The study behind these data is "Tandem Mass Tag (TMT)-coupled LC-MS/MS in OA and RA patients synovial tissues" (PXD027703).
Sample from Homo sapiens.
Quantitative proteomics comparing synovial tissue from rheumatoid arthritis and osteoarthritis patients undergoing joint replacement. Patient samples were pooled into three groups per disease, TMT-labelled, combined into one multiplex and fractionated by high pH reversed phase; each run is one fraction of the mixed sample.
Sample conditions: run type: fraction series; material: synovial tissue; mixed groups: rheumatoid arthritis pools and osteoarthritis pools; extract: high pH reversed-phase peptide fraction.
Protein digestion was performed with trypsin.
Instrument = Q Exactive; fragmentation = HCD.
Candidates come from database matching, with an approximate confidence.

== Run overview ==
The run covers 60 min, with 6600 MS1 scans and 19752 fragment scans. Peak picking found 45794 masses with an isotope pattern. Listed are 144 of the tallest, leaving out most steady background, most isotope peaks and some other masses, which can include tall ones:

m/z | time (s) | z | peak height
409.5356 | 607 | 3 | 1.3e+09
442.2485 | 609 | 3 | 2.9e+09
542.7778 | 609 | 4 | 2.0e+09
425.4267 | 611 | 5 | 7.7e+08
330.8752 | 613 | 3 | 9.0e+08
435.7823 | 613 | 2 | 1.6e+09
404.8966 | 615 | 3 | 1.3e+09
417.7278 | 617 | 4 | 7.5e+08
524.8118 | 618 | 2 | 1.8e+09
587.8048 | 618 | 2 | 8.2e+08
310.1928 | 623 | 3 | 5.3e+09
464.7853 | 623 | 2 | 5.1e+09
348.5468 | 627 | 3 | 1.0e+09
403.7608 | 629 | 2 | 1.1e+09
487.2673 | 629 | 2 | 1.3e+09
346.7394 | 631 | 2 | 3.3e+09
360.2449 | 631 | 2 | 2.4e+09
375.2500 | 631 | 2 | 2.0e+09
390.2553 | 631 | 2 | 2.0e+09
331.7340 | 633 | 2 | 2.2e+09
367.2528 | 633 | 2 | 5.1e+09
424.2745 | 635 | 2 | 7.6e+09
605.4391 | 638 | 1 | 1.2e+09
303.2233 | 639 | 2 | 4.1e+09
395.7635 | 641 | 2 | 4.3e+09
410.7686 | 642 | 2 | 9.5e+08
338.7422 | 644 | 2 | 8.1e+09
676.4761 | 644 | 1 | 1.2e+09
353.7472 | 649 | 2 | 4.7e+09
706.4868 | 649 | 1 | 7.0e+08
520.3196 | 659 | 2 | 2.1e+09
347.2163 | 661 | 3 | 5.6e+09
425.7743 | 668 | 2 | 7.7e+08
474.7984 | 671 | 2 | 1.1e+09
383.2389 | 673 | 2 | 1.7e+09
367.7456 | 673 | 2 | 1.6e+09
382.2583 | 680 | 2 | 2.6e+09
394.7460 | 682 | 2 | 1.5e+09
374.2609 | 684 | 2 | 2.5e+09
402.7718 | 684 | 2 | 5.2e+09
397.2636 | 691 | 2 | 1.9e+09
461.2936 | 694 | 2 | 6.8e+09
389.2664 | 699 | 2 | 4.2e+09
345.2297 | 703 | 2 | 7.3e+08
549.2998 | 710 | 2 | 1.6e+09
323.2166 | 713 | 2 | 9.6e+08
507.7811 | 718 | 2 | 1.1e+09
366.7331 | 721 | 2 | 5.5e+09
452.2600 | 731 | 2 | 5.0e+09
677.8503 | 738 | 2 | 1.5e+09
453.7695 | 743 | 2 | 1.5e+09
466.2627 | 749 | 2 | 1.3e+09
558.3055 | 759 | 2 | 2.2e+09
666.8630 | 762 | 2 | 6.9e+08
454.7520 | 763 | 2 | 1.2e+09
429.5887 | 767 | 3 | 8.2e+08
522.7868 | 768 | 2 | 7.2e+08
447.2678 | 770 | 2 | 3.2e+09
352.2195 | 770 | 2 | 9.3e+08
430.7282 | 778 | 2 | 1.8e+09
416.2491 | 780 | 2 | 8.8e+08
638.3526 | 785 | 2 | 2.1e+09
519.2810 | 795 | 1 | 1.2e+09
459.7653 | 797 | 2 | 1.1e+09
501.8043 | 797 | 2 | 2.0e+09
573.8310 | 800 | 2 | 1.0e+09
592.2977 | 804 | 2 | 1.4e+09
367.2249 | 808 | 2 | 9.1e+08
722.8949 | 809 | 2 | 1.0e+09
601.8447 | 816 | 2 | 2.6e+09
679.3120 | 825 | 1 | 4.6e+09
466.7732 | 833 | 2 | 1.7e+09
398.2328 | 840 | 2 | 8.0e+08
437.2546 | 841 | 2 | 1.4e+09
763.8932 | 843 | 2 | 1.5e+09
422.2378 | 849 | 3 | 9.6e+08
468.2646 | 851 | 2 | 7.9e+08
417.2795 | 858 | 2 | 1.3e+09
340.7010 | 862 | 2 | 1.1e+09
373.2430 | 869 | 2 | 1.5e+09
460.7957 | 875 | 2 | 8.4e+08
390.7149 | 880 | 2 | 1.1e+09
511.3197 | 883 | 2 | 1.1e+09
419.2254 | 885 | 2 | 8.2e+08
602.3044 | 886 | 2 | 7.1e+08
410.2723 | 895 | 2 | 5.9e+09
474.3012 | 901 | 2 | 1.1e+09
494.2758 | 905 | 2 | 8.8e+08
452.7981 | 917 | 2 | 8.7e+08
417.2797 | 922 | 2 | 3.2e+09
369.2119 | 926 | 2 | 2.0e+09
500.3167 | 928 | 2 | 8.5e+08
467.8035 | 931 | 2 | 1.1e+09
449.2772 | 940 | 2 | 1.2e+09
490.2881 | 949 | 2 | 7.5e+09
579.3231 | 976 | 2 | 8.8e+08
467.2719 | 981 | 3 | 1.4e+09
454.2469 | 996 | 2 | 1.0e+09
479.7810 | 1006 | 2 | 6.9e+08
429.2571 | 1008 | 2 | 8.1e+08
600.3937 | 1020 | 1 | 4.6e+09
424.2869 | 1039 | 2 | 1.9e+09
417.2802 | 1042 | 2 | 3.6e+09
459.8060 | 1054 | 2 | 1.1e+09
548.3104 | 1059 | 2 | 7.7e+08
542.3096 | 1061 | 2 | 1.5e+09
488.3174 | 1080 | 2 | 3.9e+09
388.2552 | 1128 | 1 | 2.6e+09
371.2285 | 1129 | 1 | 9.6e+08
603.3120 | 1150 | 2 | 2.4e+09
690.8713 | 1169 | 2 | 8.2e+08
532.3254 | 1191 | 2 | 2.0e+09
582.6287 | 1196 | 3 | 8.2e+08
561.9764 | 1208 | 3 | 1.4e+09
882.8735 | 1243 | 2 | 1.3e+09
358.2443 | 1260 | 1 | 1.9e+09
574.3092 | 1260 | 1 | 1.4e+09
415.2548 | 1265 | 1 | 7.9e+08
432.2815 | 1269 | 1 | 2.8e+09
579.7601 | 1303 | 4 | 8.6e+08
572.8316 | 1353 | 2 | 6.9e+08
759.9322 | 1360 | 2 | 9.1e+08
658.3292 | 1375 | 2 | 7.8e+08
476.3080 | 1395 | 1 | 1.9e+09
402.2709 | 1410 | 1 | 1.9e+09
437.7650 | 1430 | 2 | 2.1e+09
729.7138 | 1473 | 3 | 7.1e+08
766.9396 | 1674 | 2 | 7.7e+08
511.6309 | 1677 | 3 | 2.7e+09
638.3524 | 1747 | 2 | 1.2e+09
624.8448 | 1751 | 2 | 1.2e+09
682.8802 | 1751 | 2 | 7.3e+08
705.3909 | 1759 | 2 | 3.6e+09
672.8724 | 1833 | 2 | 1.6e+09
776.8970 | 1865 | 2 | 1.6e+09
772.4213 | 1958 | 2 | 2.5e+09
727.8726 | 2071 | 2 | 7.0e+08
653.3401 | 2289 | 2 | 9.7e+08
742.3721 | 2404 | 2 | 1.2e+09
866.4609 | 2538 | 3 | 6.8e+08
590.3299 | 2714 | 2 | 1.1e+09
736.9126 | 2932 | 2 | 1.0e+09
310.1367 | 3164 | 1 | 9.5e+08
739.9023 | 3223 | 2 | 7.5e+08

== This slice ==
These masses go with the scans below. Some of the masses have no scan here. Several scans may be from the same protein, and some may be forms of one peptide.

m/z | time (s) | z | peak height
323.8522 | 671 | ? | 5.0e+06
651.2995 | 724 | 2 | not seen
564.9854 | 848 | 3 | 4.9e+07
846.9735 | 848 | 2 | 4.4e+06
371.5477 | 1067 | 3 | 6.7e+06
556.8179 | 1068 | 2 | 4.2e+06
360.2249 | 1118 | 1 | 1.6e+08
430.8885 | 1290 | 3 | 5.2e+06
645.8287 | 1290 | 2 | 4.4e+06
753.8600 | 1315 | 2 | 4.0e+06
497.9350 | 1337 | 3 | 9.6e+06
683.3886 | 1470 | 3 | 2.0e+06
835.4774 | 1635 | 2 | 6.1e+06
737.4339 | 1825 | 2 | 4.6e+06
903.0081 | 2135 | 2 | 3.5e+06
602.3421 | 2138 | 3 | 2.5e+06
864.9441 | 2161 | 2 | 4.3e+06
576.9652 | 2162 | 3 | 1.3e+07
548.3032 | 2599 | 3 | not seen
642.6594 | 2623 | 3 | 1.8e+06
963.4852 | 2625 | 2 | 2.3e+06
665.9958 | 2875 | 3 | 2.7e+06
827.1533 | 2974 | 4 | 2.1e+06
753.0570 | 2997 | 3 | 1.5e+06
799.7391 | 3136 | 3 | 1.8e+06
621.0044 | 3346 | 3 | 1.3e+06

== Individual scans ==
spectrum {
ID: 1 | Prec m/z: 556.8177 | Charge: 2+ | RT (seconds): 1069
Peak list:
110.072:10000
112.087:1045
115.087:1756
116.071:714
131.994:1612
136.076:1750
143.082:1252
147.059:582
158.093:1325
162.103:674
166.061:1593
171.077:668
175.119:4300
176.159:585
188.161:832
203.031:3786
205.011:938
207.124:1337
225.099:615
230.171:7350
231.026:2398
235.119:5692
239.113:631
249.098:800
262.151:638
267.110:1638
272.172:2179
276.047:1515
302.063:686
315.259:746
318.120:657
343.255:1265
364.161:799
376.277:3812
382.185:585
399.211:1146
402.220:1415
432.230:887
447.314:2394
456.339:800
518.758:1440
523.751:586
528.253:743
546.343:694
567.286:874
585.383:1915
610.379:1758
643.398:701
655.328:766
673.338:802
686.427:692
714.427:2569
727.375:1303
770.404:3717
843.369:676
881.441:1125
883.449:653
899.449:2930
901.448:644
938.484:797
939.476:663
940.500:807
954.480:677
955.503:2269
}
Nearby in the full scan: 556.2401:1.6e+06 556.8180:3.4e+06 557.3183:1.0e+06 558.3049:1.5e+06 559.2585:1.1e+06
Best hit: (+229.16)-LLEEHSR
Reliability: near certain, 99%
Protein: Delta-1-pyrroline-5-carboxylate dehydrogenase, mitochondrial (ALDH4A1, P30038)
Assignments:
- 175.119: y1
- 262.151: y2
- 399.211: y3
- 528.253: y4
- 343.255: b1
- 456.339: b2
- 585.383: b3
- 714.427: b4
- 158.093: y1-NH3
- 382.185: y3-NH3
- 315.259: a1
- 686.427: a4
- 110.072: imm H
- 112.087: imm R-NH3
- 230.171: intact tag

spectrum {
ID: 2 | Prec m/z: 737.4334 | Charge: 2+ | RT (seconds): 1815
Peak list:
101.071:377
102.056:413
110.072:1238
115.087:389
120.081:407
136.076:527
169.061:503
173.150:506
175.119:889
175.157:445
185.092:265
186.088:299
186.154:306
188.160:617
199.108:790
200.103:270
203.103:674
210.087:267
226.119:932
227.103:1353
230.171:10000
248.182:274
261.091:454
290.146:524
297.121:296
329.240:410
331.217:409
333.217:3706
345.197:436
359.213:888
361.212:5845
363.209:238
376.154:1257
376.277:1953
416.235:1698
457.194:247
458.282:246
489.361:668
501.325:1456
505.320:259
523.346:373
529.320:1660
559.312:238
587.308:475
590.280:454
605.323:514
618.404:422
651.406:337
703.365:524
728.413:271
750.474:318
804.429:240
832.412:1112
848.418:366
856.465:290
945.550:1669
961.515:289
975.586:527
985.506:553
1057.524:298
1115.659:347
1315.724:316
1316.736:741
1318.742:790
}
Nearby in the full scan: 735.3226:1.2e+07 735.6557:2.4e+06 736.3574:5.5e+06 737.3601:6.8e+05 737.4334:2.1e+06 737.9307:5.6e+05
Best hit: (+229.16)-EGLPTEEIK(+229.16)
Reliability: near certain, 99%
Protein: Utrophin (UTRN, P46939)
Assignments:
- 376.277: y1
- 489.361: y2
- 618.404: y3
- 945.550: y6
- 1115.659: y8
- 359.213: b1
- 416.235: b2
- 529.320: b3
- 856.465: b6
- 985.506: b7
- 331.217: a1
- 501.325: a3
- 457.194: internal PTEE
- 102.056: imm E
- 230.171: intact tag

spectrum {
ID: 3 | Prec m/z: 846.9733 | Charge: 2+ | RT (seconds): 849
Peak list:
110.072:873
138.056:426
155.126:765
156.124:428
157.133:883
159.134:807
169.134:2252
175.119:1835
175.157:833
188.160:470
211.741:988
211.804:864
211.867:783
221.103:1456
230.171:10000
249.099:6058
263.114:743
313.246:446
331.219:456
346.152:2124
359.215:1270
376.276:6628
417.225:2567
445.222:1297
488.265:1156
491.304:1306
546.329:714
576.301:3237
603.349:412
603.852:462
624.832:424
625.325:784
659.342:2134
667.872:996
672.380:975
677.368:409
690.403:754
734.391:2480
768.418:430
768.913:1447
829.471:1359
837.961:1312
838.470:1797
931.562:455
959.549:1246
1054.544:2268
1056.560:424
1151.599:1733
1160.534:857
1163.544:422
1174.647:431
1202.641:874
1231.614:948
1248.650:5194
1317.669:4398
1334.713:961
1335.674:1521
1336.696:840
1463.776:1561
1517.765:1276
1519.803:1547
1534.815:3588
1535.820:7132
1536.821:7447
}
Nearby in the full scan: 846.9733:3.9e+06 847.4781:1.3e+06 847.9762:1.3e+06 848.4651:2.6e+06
Best hit: (+229.16)-EENK(+229.16)GGEDK(+229.16)
Reliability: near certain, 99%
Protein: 14-3-3 protein epsilon (YWHAE, P62258)
Assignments:
- 376.276: y1
- 491.304: y2
- 677.368: y4
- 734.391: y5
- 546.329: y6²⁺
- 603.349: y7²⁺
- 667.872: y8²⁺
- 359.215: b1
- 959.549: b4
- 1202.641: b7
- 1317.669: b8
- 659.342: b8²⁺
- 1056.560: b6-NH3
- 331.219: a1
- 931.562: a4
- 1174.647: a7
- 837.961: prec-H2O²⁺
- 838.470: prec-NH3²⁺
- 230.171: intact tag
- 603.852: y7²⁺ isotope

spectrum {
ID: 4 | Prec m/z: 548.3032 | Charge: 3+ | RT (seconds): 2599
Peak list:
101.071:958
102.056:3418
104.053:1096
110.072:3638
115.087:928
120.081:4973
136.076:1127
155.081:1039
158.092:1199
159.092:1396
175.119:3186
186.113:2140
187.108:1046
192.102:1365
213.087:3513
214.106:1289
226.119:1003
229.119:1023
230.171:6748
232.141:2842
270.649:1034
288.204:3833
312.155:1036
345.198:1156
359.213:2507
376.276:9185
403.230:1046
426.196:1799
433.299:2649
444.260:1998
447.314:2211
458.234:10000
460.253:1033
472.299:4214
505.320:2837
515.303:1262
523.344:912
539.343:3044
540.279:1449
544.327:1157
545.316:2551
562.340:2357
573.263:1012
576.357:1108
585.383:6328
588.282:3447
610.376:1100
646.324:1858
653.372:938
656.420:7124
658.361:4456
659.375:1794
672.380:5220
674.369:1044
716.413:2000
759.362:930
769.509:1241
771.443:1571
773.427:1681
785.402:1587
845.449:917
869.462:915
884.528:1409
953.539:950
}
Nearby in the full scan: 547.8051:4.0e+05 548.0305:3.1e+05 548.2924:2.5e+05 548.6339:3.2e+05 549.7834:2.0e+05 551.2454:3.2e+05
Best hit: (+229.16)-ELLALDSVDPEGR
Reliability: near certain, 99%
Protein: BAG family molecular chaperone regulator 3 (BAG3, O95817)
Assignments:
- 175.119: y1
- 232.141: y2
- 458.234: y4
- 573.263: y5
- 759.362: y7
- 359.213: b1
- 472.299: b2
- 585.383: b3
- 656.420: b4
- 769.509: b5
- 884.528: b6
- 158.092: y1-NH3
- 312.155: internal VDP
- 102.056: imm E
- 230.171: intact tag

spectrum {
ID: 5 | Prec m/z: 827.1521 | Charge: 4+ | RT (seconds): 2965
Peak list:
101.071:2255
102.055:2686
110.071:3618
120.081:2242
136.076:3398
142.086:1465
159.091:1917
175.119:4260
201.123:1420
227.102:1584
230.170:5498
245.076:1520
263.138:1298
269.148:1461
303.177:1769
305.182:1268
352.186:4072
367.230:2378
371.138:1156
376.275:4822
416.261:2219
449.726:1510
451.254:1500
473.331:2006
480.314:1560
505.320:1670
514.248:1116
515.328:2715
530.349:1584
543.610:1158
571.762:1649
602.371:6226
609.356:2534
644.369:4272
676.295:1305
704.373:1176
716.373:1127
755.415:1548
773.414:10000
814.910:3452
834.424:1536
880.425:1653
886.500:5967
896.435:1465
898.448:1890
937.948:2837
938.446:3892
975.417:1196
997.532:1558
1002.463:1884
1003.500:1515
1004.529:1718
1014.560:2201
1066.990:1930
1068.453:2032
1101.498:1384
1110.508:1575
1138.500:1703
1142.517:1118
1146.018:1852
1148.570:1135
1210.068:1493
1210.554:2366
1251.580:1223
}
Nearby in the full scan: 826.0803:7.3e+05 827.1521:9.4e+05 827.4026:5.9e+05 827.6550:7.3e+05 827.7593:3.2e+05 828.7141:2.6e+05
Best hit: (+229.16)-HLESSDEDEK(+229.16)MDEESAQIEEVLQR with an M+1 precursor
Reliability: near certain, 98%
Protein: Utrophin (UTRN, P46939)
Assignments:
- 175.119: y1
- 303.177: y2
- 416.261: y3
- 515.328: y4
- 644.369: y5
- 773.414: y6
- 886.500: y7
- 1014.560: y8
- 367.230: b1
- 480.314: b2
- 609.356: b3
- 305.182: b3²⁺
- 898.448: b6
- 449.726: b6²⁺
- 514.248: b7²⁺
- 1142.517: b8
- 571.762: b8²⁺
- 814.910: b10²⁺
- 543.610: b10³⁺
- 880.425: b11²⁺
- 937.948: b12²⁺
- 1002.463: b13²⁺
- 1066.990: b14²⁺
- 1110.508: b15²⁺
- 1146.018: b16²⁺
- 997.532: y8-NH3
- 1101.498: b15-H2O²⁺
- 245.076: internal DE
- 101.071: imm Q
- 102.055: imm E
- 110.071: imm H
- 230.170: intact tag
- 938.446: b12²⁺ isotope

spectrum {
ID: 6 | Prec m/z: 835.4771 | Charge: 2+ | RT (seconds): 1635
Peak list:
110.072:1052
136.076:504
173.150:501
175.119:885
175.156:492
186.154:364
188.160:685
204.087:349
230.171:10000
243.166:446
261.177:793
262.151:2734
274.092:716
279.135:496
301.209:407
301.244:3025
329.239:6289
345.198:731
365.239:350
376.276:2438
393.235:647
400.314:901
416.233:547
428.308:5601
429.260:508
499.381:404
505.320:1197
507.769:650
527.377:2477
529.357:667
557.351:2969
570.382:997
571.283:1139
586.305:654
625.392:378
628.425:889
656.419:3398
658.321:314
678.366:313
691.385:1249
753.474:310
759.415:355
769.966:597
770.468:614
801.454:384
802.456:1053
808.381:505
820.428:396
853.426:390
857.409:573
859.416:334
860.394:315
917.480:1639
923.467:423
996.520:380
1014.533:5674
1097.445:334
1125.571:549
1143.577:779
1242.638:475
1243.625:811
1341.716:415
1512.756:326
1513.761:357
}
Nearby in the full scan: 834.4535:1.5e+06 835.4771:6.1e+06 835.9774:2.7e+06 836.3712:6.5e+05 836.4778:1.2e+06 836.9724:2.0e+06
Best hit: (+229.16)-VVVEPPEGEEK(+229.16)
Reliability: near certain, 99%
Protein: Chromodomain-helicase-DNA-binding protein 4 (CHD4, Q14839)
Assignments:
- 376.276: y1
- 505.320: y2
- 691.385: y4
- 820.428: y5
- 917.480: y6
- 1014.533: y7
- 507.769: y7²⁺
- 1143.577: y8
- 1242.638: y9
- 1341.716: y10
- 329.239: b1
- 428.308: b2
- 527.377: b3
- 656.419: b4
- 753.474: b5
- 996.520: y7-H2O
- 1125.571: y8-H2O
- 301.244: a1
- 400.314: a2
- 499.381: a3
- 628.425: a4
- 230.171: intact tag

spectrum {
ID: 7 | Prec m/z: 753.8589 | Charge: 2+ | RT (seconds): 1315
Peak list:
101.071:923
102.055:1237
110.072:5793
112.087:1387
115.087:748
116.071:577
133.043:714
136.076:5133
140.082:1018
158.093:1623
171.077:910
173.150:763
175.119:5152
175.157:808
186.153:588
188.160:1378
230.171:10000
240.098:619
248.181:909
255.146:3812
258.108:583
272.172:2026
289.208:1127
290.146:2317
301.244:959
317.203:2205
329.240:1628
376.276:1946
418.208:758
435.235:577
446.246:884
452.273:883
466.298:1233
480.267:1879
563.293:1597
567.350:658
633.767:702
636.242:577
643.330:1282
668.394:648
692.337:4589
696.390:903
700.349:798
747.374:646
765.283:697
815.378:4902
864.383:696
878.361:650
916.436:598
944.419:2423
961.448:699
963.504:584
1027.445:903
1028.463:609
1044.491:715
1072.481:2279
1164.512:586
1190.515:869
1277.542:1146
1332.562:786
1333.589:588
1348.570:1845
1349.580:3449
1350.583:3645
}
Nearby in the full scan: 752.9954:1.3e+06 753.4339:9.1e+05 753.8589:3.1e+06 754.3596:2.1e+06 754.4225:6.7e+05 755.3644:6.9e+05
Best hit: (+229.16)-SYYGDEQYPR
Reliability: near certain, 99%
Protein: Prolyl endopeptidase FAP (FAP, Q12884)
Assignments:
- 175.119: y1
- 272.172: y2
- 435.235: y3
- 563.293: y4
- 692.337: y5
- 864.383: y7
- 1027.445: y8
- 1190.515: y9
- 317.203: b1
- 480.267: b2
- 643.330: b3
- 700.349: b4
- 815.378: b5
- 944.419: b6
- 1072.481: b7
- 158.093: y1-NH3
- 255.146: y2-NH3
- 418.208: y3-NH3
- 289.208: a1
- 452.273: a2
- 1044.491: a7
- 240.098: internal EQ-H2O
- 258.108: internal EQ
- 101.071: imm Q
- 102.055: imm E
- 112.087: imm R-NH3
- 136.076: imm Y
- 230.171: intact tag

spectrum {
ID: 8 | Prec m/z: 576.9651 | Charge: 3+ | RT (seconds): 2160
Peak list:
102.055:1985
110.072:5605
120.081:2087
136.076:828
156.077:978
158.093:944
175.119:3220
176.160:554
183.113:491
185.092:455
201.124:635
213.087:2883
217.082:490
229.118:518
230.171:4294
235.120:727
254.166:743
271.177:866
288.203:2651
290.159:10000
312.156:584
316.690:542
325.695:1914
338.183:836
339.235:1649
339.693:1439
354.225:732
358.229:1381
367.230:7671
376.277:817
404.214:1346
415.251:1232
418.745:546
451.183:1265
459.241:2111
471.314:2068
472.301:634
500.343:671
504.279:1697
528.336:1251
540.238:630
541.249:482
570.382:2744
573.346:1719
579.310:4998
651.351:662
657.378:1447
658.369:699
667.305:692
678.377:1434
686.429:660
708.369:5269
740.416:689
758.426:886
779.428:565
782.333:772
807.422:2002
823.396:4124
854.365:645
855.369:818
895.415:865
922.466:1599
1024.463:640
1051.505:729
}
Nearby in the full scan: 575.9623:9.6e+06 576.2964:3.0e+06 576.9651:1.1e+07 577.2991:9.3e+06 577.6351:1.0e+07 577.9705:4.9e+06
Best hit: (+229.16)-HPDVEVDGFSELR
Reliability: near certain, 99%
Protein: Poly [ADP-ribose] polymerase 1 (PARP1, P09874)
Assignments:
- 175.119: y1
- 288.203: y2
- 504.279: y4
- 651.351: y5
- 708.369: y6
- 823.396: y7
- 922.466: y8
- 1051.505: y9
- 367.230: b1
- 579.310: b3
- 290.159: b3²⁺
- 678.377: b4
- 339.693: b4²⁺
- 807.422: b5
- 404.214: b5²⁺
- 158.093: y1-NH3
- 271.177: y2-NH3
- 339.235: a1
- 779.428: a5
- 185.092: internal PD-CO
- 201.124: internal VE-CO
- 213.087: internal PD
- 217.082: internal SE
- 229.118: internal VE
- 312.156: internal PDV
- 102.055: imm E
- 110.072: imm H
- 120.081: imm F
- 230.171: intact tag

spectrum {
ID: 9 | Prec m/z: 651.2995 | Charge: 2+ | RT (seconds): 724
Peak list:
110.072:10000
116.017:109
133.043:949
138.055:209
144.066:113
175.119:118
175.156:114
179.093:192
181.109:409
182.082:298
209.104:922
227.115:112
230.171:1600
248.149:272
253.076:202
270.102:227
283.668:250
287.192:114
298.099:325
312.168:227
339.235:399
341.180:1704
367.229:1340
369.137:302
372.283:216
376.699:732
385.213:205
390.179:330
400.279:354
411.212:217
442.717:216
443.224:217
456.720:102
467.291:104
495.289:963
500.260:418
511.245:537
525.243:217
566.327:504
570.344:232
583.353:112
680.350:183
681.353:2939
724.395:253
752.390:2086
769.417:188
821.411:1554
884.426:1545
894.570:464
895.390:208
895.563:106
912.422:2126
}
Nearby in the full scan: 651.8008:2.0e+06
Best hit: (+229.16)-HQADAC(+57.02)HAY
Reliability: near certain, 99%
Protein: Legumain (LGMN, Q99538)
Assignments:
- 182.082: y1
- 390.179: y3
- 367.229: b1
- 495.289: b2
- 566.327: b3
- 681.353: b4
- 341.180: b4²⁺
- 752.390: b5
- 376.699: b5²⁺
- 912.422: b6
- 525.243: b7²⁺
- 895.390: b6-NH3
- 339.235: a1
- 467.291: a2
- 724.395: a5
- 884.426: a6
- 181.109: internal HA-CO
- 209.104: internal HA
- 270.102: internal C(+57.02)H-CO
- 298.099: internal C(+57.02)H
- 369.137: internal AC(+57.02)H
- 110.072: imm H
- 133.043: imm C(cam)
- 230.171: intact tag

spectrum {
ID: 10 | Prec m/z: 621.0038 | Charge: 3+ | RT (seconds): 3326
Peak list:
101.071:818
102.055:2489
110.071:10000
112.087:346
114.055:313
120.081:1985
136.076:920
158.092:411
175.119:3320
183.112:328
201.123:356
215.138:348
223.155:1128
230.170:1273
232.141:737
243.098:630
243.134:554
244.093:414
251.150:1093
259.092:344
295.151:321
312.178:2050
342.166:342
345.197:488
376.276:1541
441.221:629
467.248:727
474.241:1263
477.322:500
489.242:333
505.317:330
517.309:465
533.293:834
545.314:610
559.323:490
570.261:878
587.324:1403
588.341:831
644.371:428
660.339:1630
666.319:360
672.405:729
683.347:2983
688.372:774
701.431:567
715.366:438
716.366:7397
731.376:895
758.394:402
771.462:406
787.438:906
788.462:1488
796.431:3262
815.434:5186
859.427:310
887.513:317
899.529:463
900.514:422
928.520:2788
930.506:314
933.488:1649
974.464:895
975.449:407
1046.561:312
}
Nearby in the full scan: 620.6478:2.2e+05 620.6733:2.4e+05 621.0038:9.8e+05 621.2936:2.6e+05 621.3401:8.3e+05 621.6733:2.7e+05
Best hit: (+229.16)-DELEVIHLIEEHR
Reliability: near certain, 99%
Protein: RNA-binding protein RO60 (RO60, P10155)
Assignments:
- 175.119: y1
- 312.178: y2
- 441.221: y3
- 570.261: y4
- 683.347: y5
- 796.431: y6
- 933.488: y7
- 467.248: y7²⁺
- 345.197: b1
- 474.241: b2
- 587.324: b3
- 716.366: b4
- 815.434: b5
- 928.520: b6
- 533.293: b7²⁺
- 158.092: y1-NH3
- 295.151: y2-NH3
- 666.319: y5-NH3
- 559.323: a3
- 688.372: a4
- 787.438: a5
- 215.138: internal EL-CO
- 223.155: internal IH-CO
- 243.134: internal EL
- 251.150: internal IH
- 259.092: internal EE
- 102.055: imm E
- 110.071: imm H
- 112.087: imm R-NH3
- 230.170: intact tag

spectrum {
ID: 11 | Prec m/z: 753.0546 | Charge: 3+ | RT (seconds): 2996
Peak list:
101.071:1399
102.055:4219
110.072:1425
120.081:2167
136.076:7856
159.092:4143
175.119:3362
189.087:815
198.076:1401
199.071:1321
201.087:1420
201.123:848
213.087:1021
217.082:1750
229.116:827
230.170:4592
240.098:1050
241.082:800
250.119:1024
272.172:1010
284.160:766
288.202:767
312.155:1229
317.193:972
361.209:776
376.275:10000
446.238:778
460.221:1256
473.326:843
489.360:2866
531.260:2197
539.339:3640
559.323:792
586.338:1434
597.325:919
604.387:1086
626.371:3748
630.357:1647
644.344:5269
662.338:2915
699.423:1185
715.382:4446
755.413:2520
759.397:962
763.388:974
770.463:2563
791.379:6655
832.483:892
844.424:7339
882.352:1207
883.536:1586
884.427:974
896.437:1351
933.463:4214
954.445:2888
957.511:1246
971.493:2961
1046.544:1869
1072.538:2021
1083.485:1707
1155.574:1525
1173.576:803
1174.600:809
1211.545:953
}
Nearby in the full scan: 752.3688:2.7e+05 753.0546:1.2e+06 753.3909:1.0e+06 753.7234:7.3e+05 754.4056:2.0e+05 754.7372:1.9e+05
Best hit: (+229.16)-DDAIAELDTLSEESYK(+229.16)
Reliability: near certain, 99%
Protein: 14-3-3 protein epsilon (YWHAE, P62258)
Assignments:
- 376.275: y1
- 539.339: y2
- 626.371: y3
- 755.413: y4
- 971.493: y6
- 460.221: b2
- 531.260: b3
- 644.344: b4
- 715.382: b5
- 844.424: b6
- 957.511: b7
- 1072.538: b8
- 1173.576: b9
- 1155.574: b9-H2O
- 189.087: internal DT-CO
- 199.071: internal DT-H2O
- 201.087: internal AE
- 201.123: internal LS
- 217.082: internal DT
- 229.116: internal LD
- 102.055: imm E
- 136.076: imm Y
- 230.170: intact tag

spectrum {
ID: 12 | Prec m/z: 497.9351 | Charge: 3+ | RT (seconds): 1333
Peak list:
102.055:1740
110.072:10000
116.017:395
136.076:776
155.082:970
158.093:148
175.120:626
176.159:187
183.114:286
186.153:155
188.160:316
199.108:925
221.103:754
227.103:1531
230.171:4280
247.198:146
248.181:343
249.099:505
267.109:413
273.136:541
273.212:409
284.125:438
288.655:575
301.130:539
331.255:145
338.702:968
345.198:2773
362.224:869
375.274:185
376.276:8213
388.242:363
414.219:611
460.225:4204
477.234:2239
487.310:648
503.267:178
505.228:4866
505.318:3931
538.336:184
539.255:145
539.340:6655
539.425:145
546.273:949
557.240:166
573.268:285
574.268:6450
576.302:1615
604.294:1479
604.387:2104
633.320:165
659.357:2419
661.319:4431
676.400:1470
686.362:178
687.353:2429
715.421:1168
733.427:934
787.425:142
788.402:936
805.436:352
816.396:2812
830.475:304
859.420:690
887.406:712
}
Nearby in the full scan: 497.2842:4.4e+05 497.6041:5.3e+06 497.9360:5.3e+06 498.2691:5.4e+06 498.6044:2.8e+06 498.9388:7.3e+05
Best hit: (+229.16)-DDNLEHYK(+229.16)
Reliability: near certain, 99%
Protein: Prolyl endopeptidase FAP (FAP, Q12884)
Assignments:
- 376.276: y1
- 539.340: y2
- 676.400: y3
- 338.702: y3²⁺
- 805.436: y4
- 345.198: b1
- 460.225: b2
- 574.268: b3
- 687.353: b4
- 816.396: b5
- 477.234: b6²⁺
- 787.425: y4-H2O
- 557.240: b3-NH3
- 546.273: a3
- 659.357: a4
- 788.402: a5
- 249.099: internal EH-H2O
- 267.109: internal EH
- 273.136: internal HY-CO
- 301.130: internal HY
- 102.055: imm E
- 110.072: imm H
- 136.076: imm Y
- 230.171: intact tag

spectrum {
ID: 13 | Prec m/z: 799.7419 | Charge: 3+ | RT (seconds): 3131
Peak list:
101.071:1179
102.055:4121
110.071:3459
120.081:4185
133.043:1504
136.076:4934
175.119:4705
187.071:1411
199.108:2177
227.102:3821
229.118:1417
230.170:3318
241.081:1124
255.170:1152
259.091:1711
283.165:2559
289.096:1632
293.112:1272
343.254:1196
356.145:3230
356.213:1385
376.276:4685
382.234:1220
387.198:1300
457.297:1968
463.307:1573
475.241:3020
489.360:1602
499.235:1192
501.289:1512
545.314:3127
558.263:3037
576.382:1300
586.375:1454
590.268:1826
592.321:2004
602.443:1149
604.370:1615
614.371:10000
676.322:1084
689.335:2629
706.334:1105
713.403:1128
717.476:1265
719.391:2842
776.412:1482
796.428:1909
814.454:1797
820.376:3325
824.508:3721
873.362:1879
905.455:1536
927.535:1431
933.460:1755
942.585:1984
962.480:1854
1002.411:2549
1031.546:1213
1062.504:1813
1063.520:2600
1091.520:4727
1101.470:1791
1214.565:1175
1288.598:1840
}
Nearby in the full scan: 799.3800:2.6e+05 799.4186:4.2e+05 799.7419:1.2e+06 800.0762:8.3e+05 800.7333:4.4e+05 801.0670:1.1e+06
Best hit: (+229.16)-DVGLPLC(+57.02)QALVEAEDGNPDR
Reliability: very likely, 90%
Protein: Tetratricopeptide repeat protein 38 (TTC38, Q5R3I4)
Assignments:
- 175.119: y1
- 387.198: y3
- 558.263: y5
- 873.362: y8
- 1002.411: y9
- 1214.565: y11
- 501.289: b3
- 614.371: b4
- 824.508: b6
- 586.375: a4
- 499.235: internal PLC(+57.02)Q
- 101.071: imm Q
- 102.055: imm E
- 133.043: imm C(cam)
- 230.170: intact tag

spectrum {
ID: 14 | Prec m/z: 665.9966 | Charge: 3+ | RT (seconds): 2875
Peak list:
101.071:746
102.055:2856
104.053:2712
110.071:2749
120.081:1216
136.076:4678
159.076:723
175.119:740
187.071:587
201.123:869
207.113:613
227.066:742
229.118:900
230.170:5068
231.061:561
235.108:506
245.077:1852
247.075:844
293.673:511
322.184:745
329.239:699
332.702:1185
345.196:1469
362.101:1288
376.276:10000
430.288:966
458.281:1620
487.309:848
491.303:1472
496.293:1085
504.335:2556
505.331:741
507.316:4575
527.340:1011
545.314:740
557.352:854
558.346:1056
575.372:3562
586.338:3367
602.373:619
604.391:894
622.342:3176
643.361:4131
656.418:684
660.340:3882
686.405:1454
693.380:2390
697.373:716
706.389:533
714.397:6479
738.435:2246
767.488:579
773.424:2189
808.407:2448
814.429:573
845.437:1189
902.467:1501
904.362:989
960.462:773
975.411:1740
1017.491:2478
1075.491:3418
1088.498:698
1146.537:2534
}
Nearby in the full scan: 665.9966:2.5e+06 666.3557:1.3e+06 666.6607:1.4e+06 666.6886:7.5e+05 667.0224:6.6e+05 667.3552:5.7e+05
Best hit: (+229.16)-DLQGAMDDLDADMK(+229.16)
Reliability: near certain, 99%
Protein: Utrophin (UTRN, P46939)
Assignments:
- 376.276: y1
- 507.316: y2
- 622.342: y3
- 693.380: y4
- 808.407: y5
- 345.196: b1
- 458.281: b2
- 586.338: b3
- 643.361: b4
- 714.397: b5
- 845.437: b6
- 960.462: b7
- 1075.491: b8
- 697.373: b5-NH3
- 430.288: a2
- 558.346: a3
- 686.405: a5
- 159.076: internal DA-CO
- 187.071: internal DA
- 201.123: internal DL-CO
- 229.118: internal DL
- 231.061: internal DD
- 247.075: internal MD
- 362.101: internal MDD
- 101.071: imm Q
- 104.053: imm M
- 230.170: intact tag
Probable co-eluting peptide: (+229.16)-SIDDLEDELYAQK(+229.16) [z=3] - y2 504.335, b3 545.314, y3 575.372, b4 660.340, y4 738.435, b5 773.424, b6 902.467, b7 1017.491, b8 1146.537

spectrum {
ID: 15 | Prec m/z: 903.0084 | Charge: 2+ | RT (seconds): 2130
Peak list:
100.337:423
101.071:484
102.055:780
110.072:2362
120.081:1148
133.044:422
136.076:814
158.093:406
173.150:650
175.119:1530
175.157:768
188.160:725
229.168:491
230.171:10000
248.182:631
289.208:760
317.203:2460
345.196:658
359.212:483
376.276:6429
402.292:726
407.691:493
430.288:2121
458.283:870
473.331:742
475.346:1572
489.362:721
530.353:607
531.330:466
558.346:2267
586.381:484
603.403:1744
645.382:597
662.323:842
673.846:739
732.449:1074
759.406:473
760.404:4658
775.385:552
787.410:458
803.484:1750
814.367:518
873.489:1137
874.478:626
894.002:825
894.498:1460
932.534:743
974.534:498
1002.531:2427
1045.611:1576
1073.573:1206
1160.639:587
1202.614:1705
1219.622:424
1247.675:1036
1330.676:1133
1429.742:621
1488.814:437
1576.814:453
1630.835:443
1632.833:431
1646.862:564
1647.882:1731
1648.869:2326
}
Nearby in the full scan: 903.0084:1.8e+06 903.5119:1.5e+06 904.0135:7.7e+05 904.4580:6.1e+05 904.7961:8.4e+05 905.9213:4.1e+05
Best hit: (+229.16)-SLQSDLEAEQVK(+229.16)
Reliability: near certain, 99%
Protein: Utrophin (UTRN, P46939)
Assignments:
- 376.276: y1
- 475.346: y2
- 603.403: y3
- 732.449: y4
- 803.484: y5
- 932.534: y6
- 1045.611: y7
- 1160.639: y8
- 1247.675: y9
- 1488.814: y11
- 317.203: b1
- 430.288: b2
- 558.346: b3
- 645.382: b4
- 760.404: b5
- 873.489: b6
- 1002.531: b7
- 1073.573: b8
- 1202.614: b9
- 1330.676: b10
- 1429.742: b11
- 586.381: y3-NH3
- 289.208: a1
- 402.292: a2
- 530.353: a3
- 974.534: a7
- 894.002: prec-H2O²⁺
- 894.498: prec-NH3²⁺
- 101.071: imm Q
- 102.055: imm E
- 230.171: intact tag

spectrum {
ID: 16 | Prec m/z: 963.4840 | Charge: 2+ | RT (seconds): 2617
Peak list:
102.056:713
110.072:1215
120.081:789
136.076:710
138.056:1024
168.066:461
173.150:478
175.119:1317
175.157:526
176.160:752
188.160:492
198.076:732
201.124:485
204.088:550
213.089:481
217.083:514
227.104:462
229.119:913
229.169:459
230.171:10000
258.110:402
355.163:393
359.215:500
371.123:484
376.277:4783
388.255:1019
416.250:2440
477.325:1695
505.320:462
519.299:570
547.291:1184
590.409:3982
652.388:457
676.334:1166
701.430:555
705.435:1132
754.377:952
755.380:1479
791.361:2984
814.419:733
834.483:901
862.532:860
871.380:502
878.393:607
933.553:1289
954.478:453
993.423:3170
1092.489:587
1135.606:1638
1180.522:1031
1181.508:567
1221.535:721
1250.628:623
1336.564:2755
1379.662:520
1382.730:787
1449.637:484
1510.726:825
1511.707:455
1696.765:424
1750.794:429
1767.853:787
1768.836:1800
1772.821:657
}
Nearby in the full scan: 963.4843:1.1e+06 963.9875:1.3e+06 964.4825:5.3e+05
Best hit: (+229.16)-WMEDSDVEDLTK(+229.16)
Reliability: near certain, 99%
Protein: Legumain (LGMN, Q99538)
Assignments:
- 376.277: y1
- 477.325: y2
- 590.409: y3
- 705.435: y4
- 834.483: y5
- 933.553: y6
- 1135.606: y8
- 1250.628: y9
- 1379.662: y10
- 1510.726: y11
- 416.250: b1
- 547.291: b2
- 676.334: b3
- 791.361: b4
- 878.393: b5
- 993.423: b6
- 1092.489: b7
- 1221.535: b8
- 1336.564: b9
- 1449.637: b10
- 388.255: a1
- 519.299: a2
- 954.478: prec-H2O²⁺
- 201.124: internal VE-CO
- 229.119: internal VE
- 102.056: imm E
- 230.171: intact tag

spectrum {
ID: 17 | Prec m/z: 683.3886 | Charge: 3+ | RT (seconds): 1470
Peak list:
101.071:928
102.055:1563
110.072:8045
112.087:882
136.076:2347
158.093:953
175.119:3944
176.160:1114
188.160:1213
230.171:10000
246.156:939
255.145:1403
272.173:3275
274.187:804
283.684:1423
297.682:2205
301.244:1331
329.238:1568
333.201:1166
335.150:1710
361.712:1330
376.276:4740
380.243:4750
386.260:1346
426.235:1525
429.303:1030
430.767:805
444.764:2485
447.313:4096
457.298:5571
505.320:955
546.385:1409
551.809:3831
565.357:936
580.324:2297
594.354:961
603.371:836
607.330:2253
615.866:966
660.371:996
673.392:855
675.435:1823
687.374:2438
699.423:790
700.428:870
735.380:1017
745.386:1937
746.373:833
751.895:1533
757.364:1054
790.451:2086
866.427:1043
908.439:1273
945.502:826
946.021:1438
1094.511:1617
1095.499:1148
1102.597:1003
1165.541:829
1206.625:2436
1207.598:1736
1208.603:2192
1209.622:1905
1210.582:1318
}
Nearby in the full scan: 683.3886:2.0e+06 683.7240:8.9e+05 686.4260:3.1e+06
Best hit: (+229.16)-K(+229.16)GDEVDGVDEVAK(+229.16)
Reliability: near certain, 99%
Protein: Poly [ADP-ribose] polymerase 1 (PARP1, P09874)
Assignments:
- 376.276: y1
- 447.313: y2
- 546.385: y3
- 675.435: y4
- 790.451: y5
- 380.243: b3²⁺
- 444.764: b4²⁺
- 1102.597: b6
- 551.809: b6²⁺
- 580.324: b7²⁺
- 687.374: b9²⁺
- 751.895: b10²⁺
- 429.303: y2-H2O
- 102.055: imm E
- 230.171: intact tag

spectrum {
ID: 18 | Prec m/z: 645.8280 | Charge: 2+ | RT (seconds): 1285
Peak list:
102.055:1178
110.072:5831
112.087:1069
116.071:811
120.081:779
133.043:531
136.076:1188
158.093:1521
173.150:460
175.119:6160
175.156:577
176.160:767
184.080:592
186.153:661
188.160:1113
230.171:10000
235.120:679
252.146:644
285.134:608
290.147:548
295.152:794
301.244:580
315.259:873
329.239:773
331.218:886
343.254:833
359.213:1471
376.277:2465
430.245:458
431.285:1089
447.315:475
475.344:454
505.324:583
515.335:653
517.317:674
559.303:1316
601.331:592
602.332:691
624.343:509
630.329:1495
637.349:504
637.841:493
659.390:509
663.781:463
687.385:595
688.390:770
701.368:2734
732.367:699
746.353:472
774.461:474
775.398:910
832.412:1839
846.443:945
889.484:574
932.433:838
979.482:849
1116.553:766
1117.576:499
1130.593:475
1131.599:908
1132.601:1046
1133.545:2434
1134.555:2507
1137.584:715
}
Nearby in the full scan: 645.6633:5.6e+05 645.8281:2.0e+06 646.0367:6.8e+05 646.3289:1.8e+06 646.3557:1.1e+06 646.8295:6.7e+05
Best hit: (+229.16)-EAEAAMFHR
Reliability: near certain, 99%
Protein: a variant or close relative of Pyruvate kinase PKM (PKM, P14618)
Assignments:
- 175.119: y1
- 732.367: y6
- 932.433: y8
- 359.213: b1
- 430.245: b2
- 559.303: b3
- 630.329: b4
- 701.368: b5
- 832.412: b6
- 979.482: b7
- 1116.553: b8
- 158.093: y1-NH3
- 295.152: y2-NH3
- 331.218: a1
- 602.332: a4
- 102.055: imm E
- 110.072: imm H
- 112.087: imm R-NH3
- 120.081: imm F
- 230.171: intact tag

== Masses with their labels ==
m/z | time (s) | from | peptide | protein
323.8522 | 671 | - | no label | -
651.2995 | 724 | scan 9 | (+229.16)-HQADAC(+57.02)HAY | LGMN
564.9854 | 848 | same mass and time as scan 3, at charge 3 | (+229.16)-EENK(+229.16)GGEDK(+229.16) | YWHAE
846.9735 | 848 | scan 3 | (+229.16)-EENK(+229.16)GGEDK(+229.16) | YWHAE
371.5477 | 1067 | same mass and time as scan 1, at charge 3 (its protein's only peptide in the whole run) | (+229.16)-LLEEHSR | ALDH4A1 (rests on one peptide)
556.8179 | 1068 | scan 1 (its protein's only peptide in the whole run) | (+229.16)-LLEEHSR | ALDH4A1 (rests on one peptide)
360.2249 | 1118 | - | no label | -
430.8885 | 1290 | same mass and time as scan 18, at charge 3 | (+229.16)-EAEAAMFHR | a variant or close relative of PKM
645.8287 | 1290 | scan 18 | (+229.16)-EAEAAMFHR | a variant or close relative of PKM
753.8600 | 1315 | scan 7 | (+229.16)-SYYGDEQYPR | FAP
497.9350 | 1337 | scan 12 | (+229.16)-DDNLEHYK(+229.16) | FAP
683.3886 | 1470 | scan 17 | (+229.16)-K(+229.16)GDEVDGVDEVAK(+229.16) | PARP1
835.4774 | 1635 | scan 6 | (+229.16)-VVVEPPEGEEK(+229.16) | CHD4
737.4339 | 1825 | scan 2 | (+229.16)-EGLPTEEIK(+229.16) | UTRN
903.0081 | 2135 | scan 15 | (+229.16)-SLQSDLEAEQVK(+229.16) | UTRN
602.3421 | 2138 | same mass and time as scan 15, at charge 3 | (+229.16)-SLQSDLEAEQVK(+229.16) | UTRN
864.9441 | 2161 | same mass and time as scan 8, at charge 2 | (+229.16)-HPDVEVDGFSELR | PARP1
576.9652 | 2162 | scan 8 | (+229.16)-HPDVEVDGFSELR | PARP1
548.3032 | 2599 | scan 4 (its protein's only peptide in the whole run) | (+229.16)-ELLALDSVDPEGR | BAG3 (rests on one peptide)
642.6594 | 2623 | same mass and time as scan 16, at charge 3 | (+229.16)-WMEDSDVEDLTK(+229.16) | LGMN
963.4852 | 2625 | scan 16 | (+229.16)-WMEDSDVEDLTK(+229.16) | LGMN
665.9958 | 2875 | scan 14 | (+229.16)-DLQGAMDDLDADMK(+229.16) | UTRN
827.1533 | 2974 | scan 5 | (+229.16)-HLESSDEDEK(+229.16)MDEESAQIEEVLQR with an M+1 precursor | UTRN
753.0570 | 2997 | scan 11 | (+229.16)-DDAIAELDTLSEESYK(+229.16) | YWHAE
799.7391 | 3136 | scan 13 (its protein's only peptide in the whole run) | (+229.16)-DVGLPLC(+57.02)QALVEAEDGNPDR | TTC38 (rests on one peptide)
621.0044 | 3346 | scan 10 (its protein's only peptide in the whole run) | (+229.16)-DELEVIHLIEEHR | RO60 (rests on one peptide)

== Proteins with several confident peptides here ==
- Scans 2, 5, 14 and 15: 4 peptides of Utrophin (UTRN, P46939). These scans cover residues 465-476, 762-770, 1792-1815 and 2695-2708 of its 3433 residues.
- Scans 3 and 11: 2 peptides of 14-3-3 protein epsilon (YWHAE, P62258). These scans cover residues 70-78 and 200-215 of its 255 residues.
- Scans 7 and 12: 2 peptides of Prolyl endopeptidase FAP (FAP, Q12884). These scans cover residues 237-246 and 671-678 of its 760 residues.
- Scans 8 and 17: 2 peptides of Poly [ADP-ribose] polymerase 1 (PARP1, P09874). These scans cover residues 66-78 and 209-221 of its 1014 residues.
- Scans 9 and 16: 2 peptides of Legumain (LGMN, Q99538). These scans cover residues 45-53 and 237-248 of its 433 residues.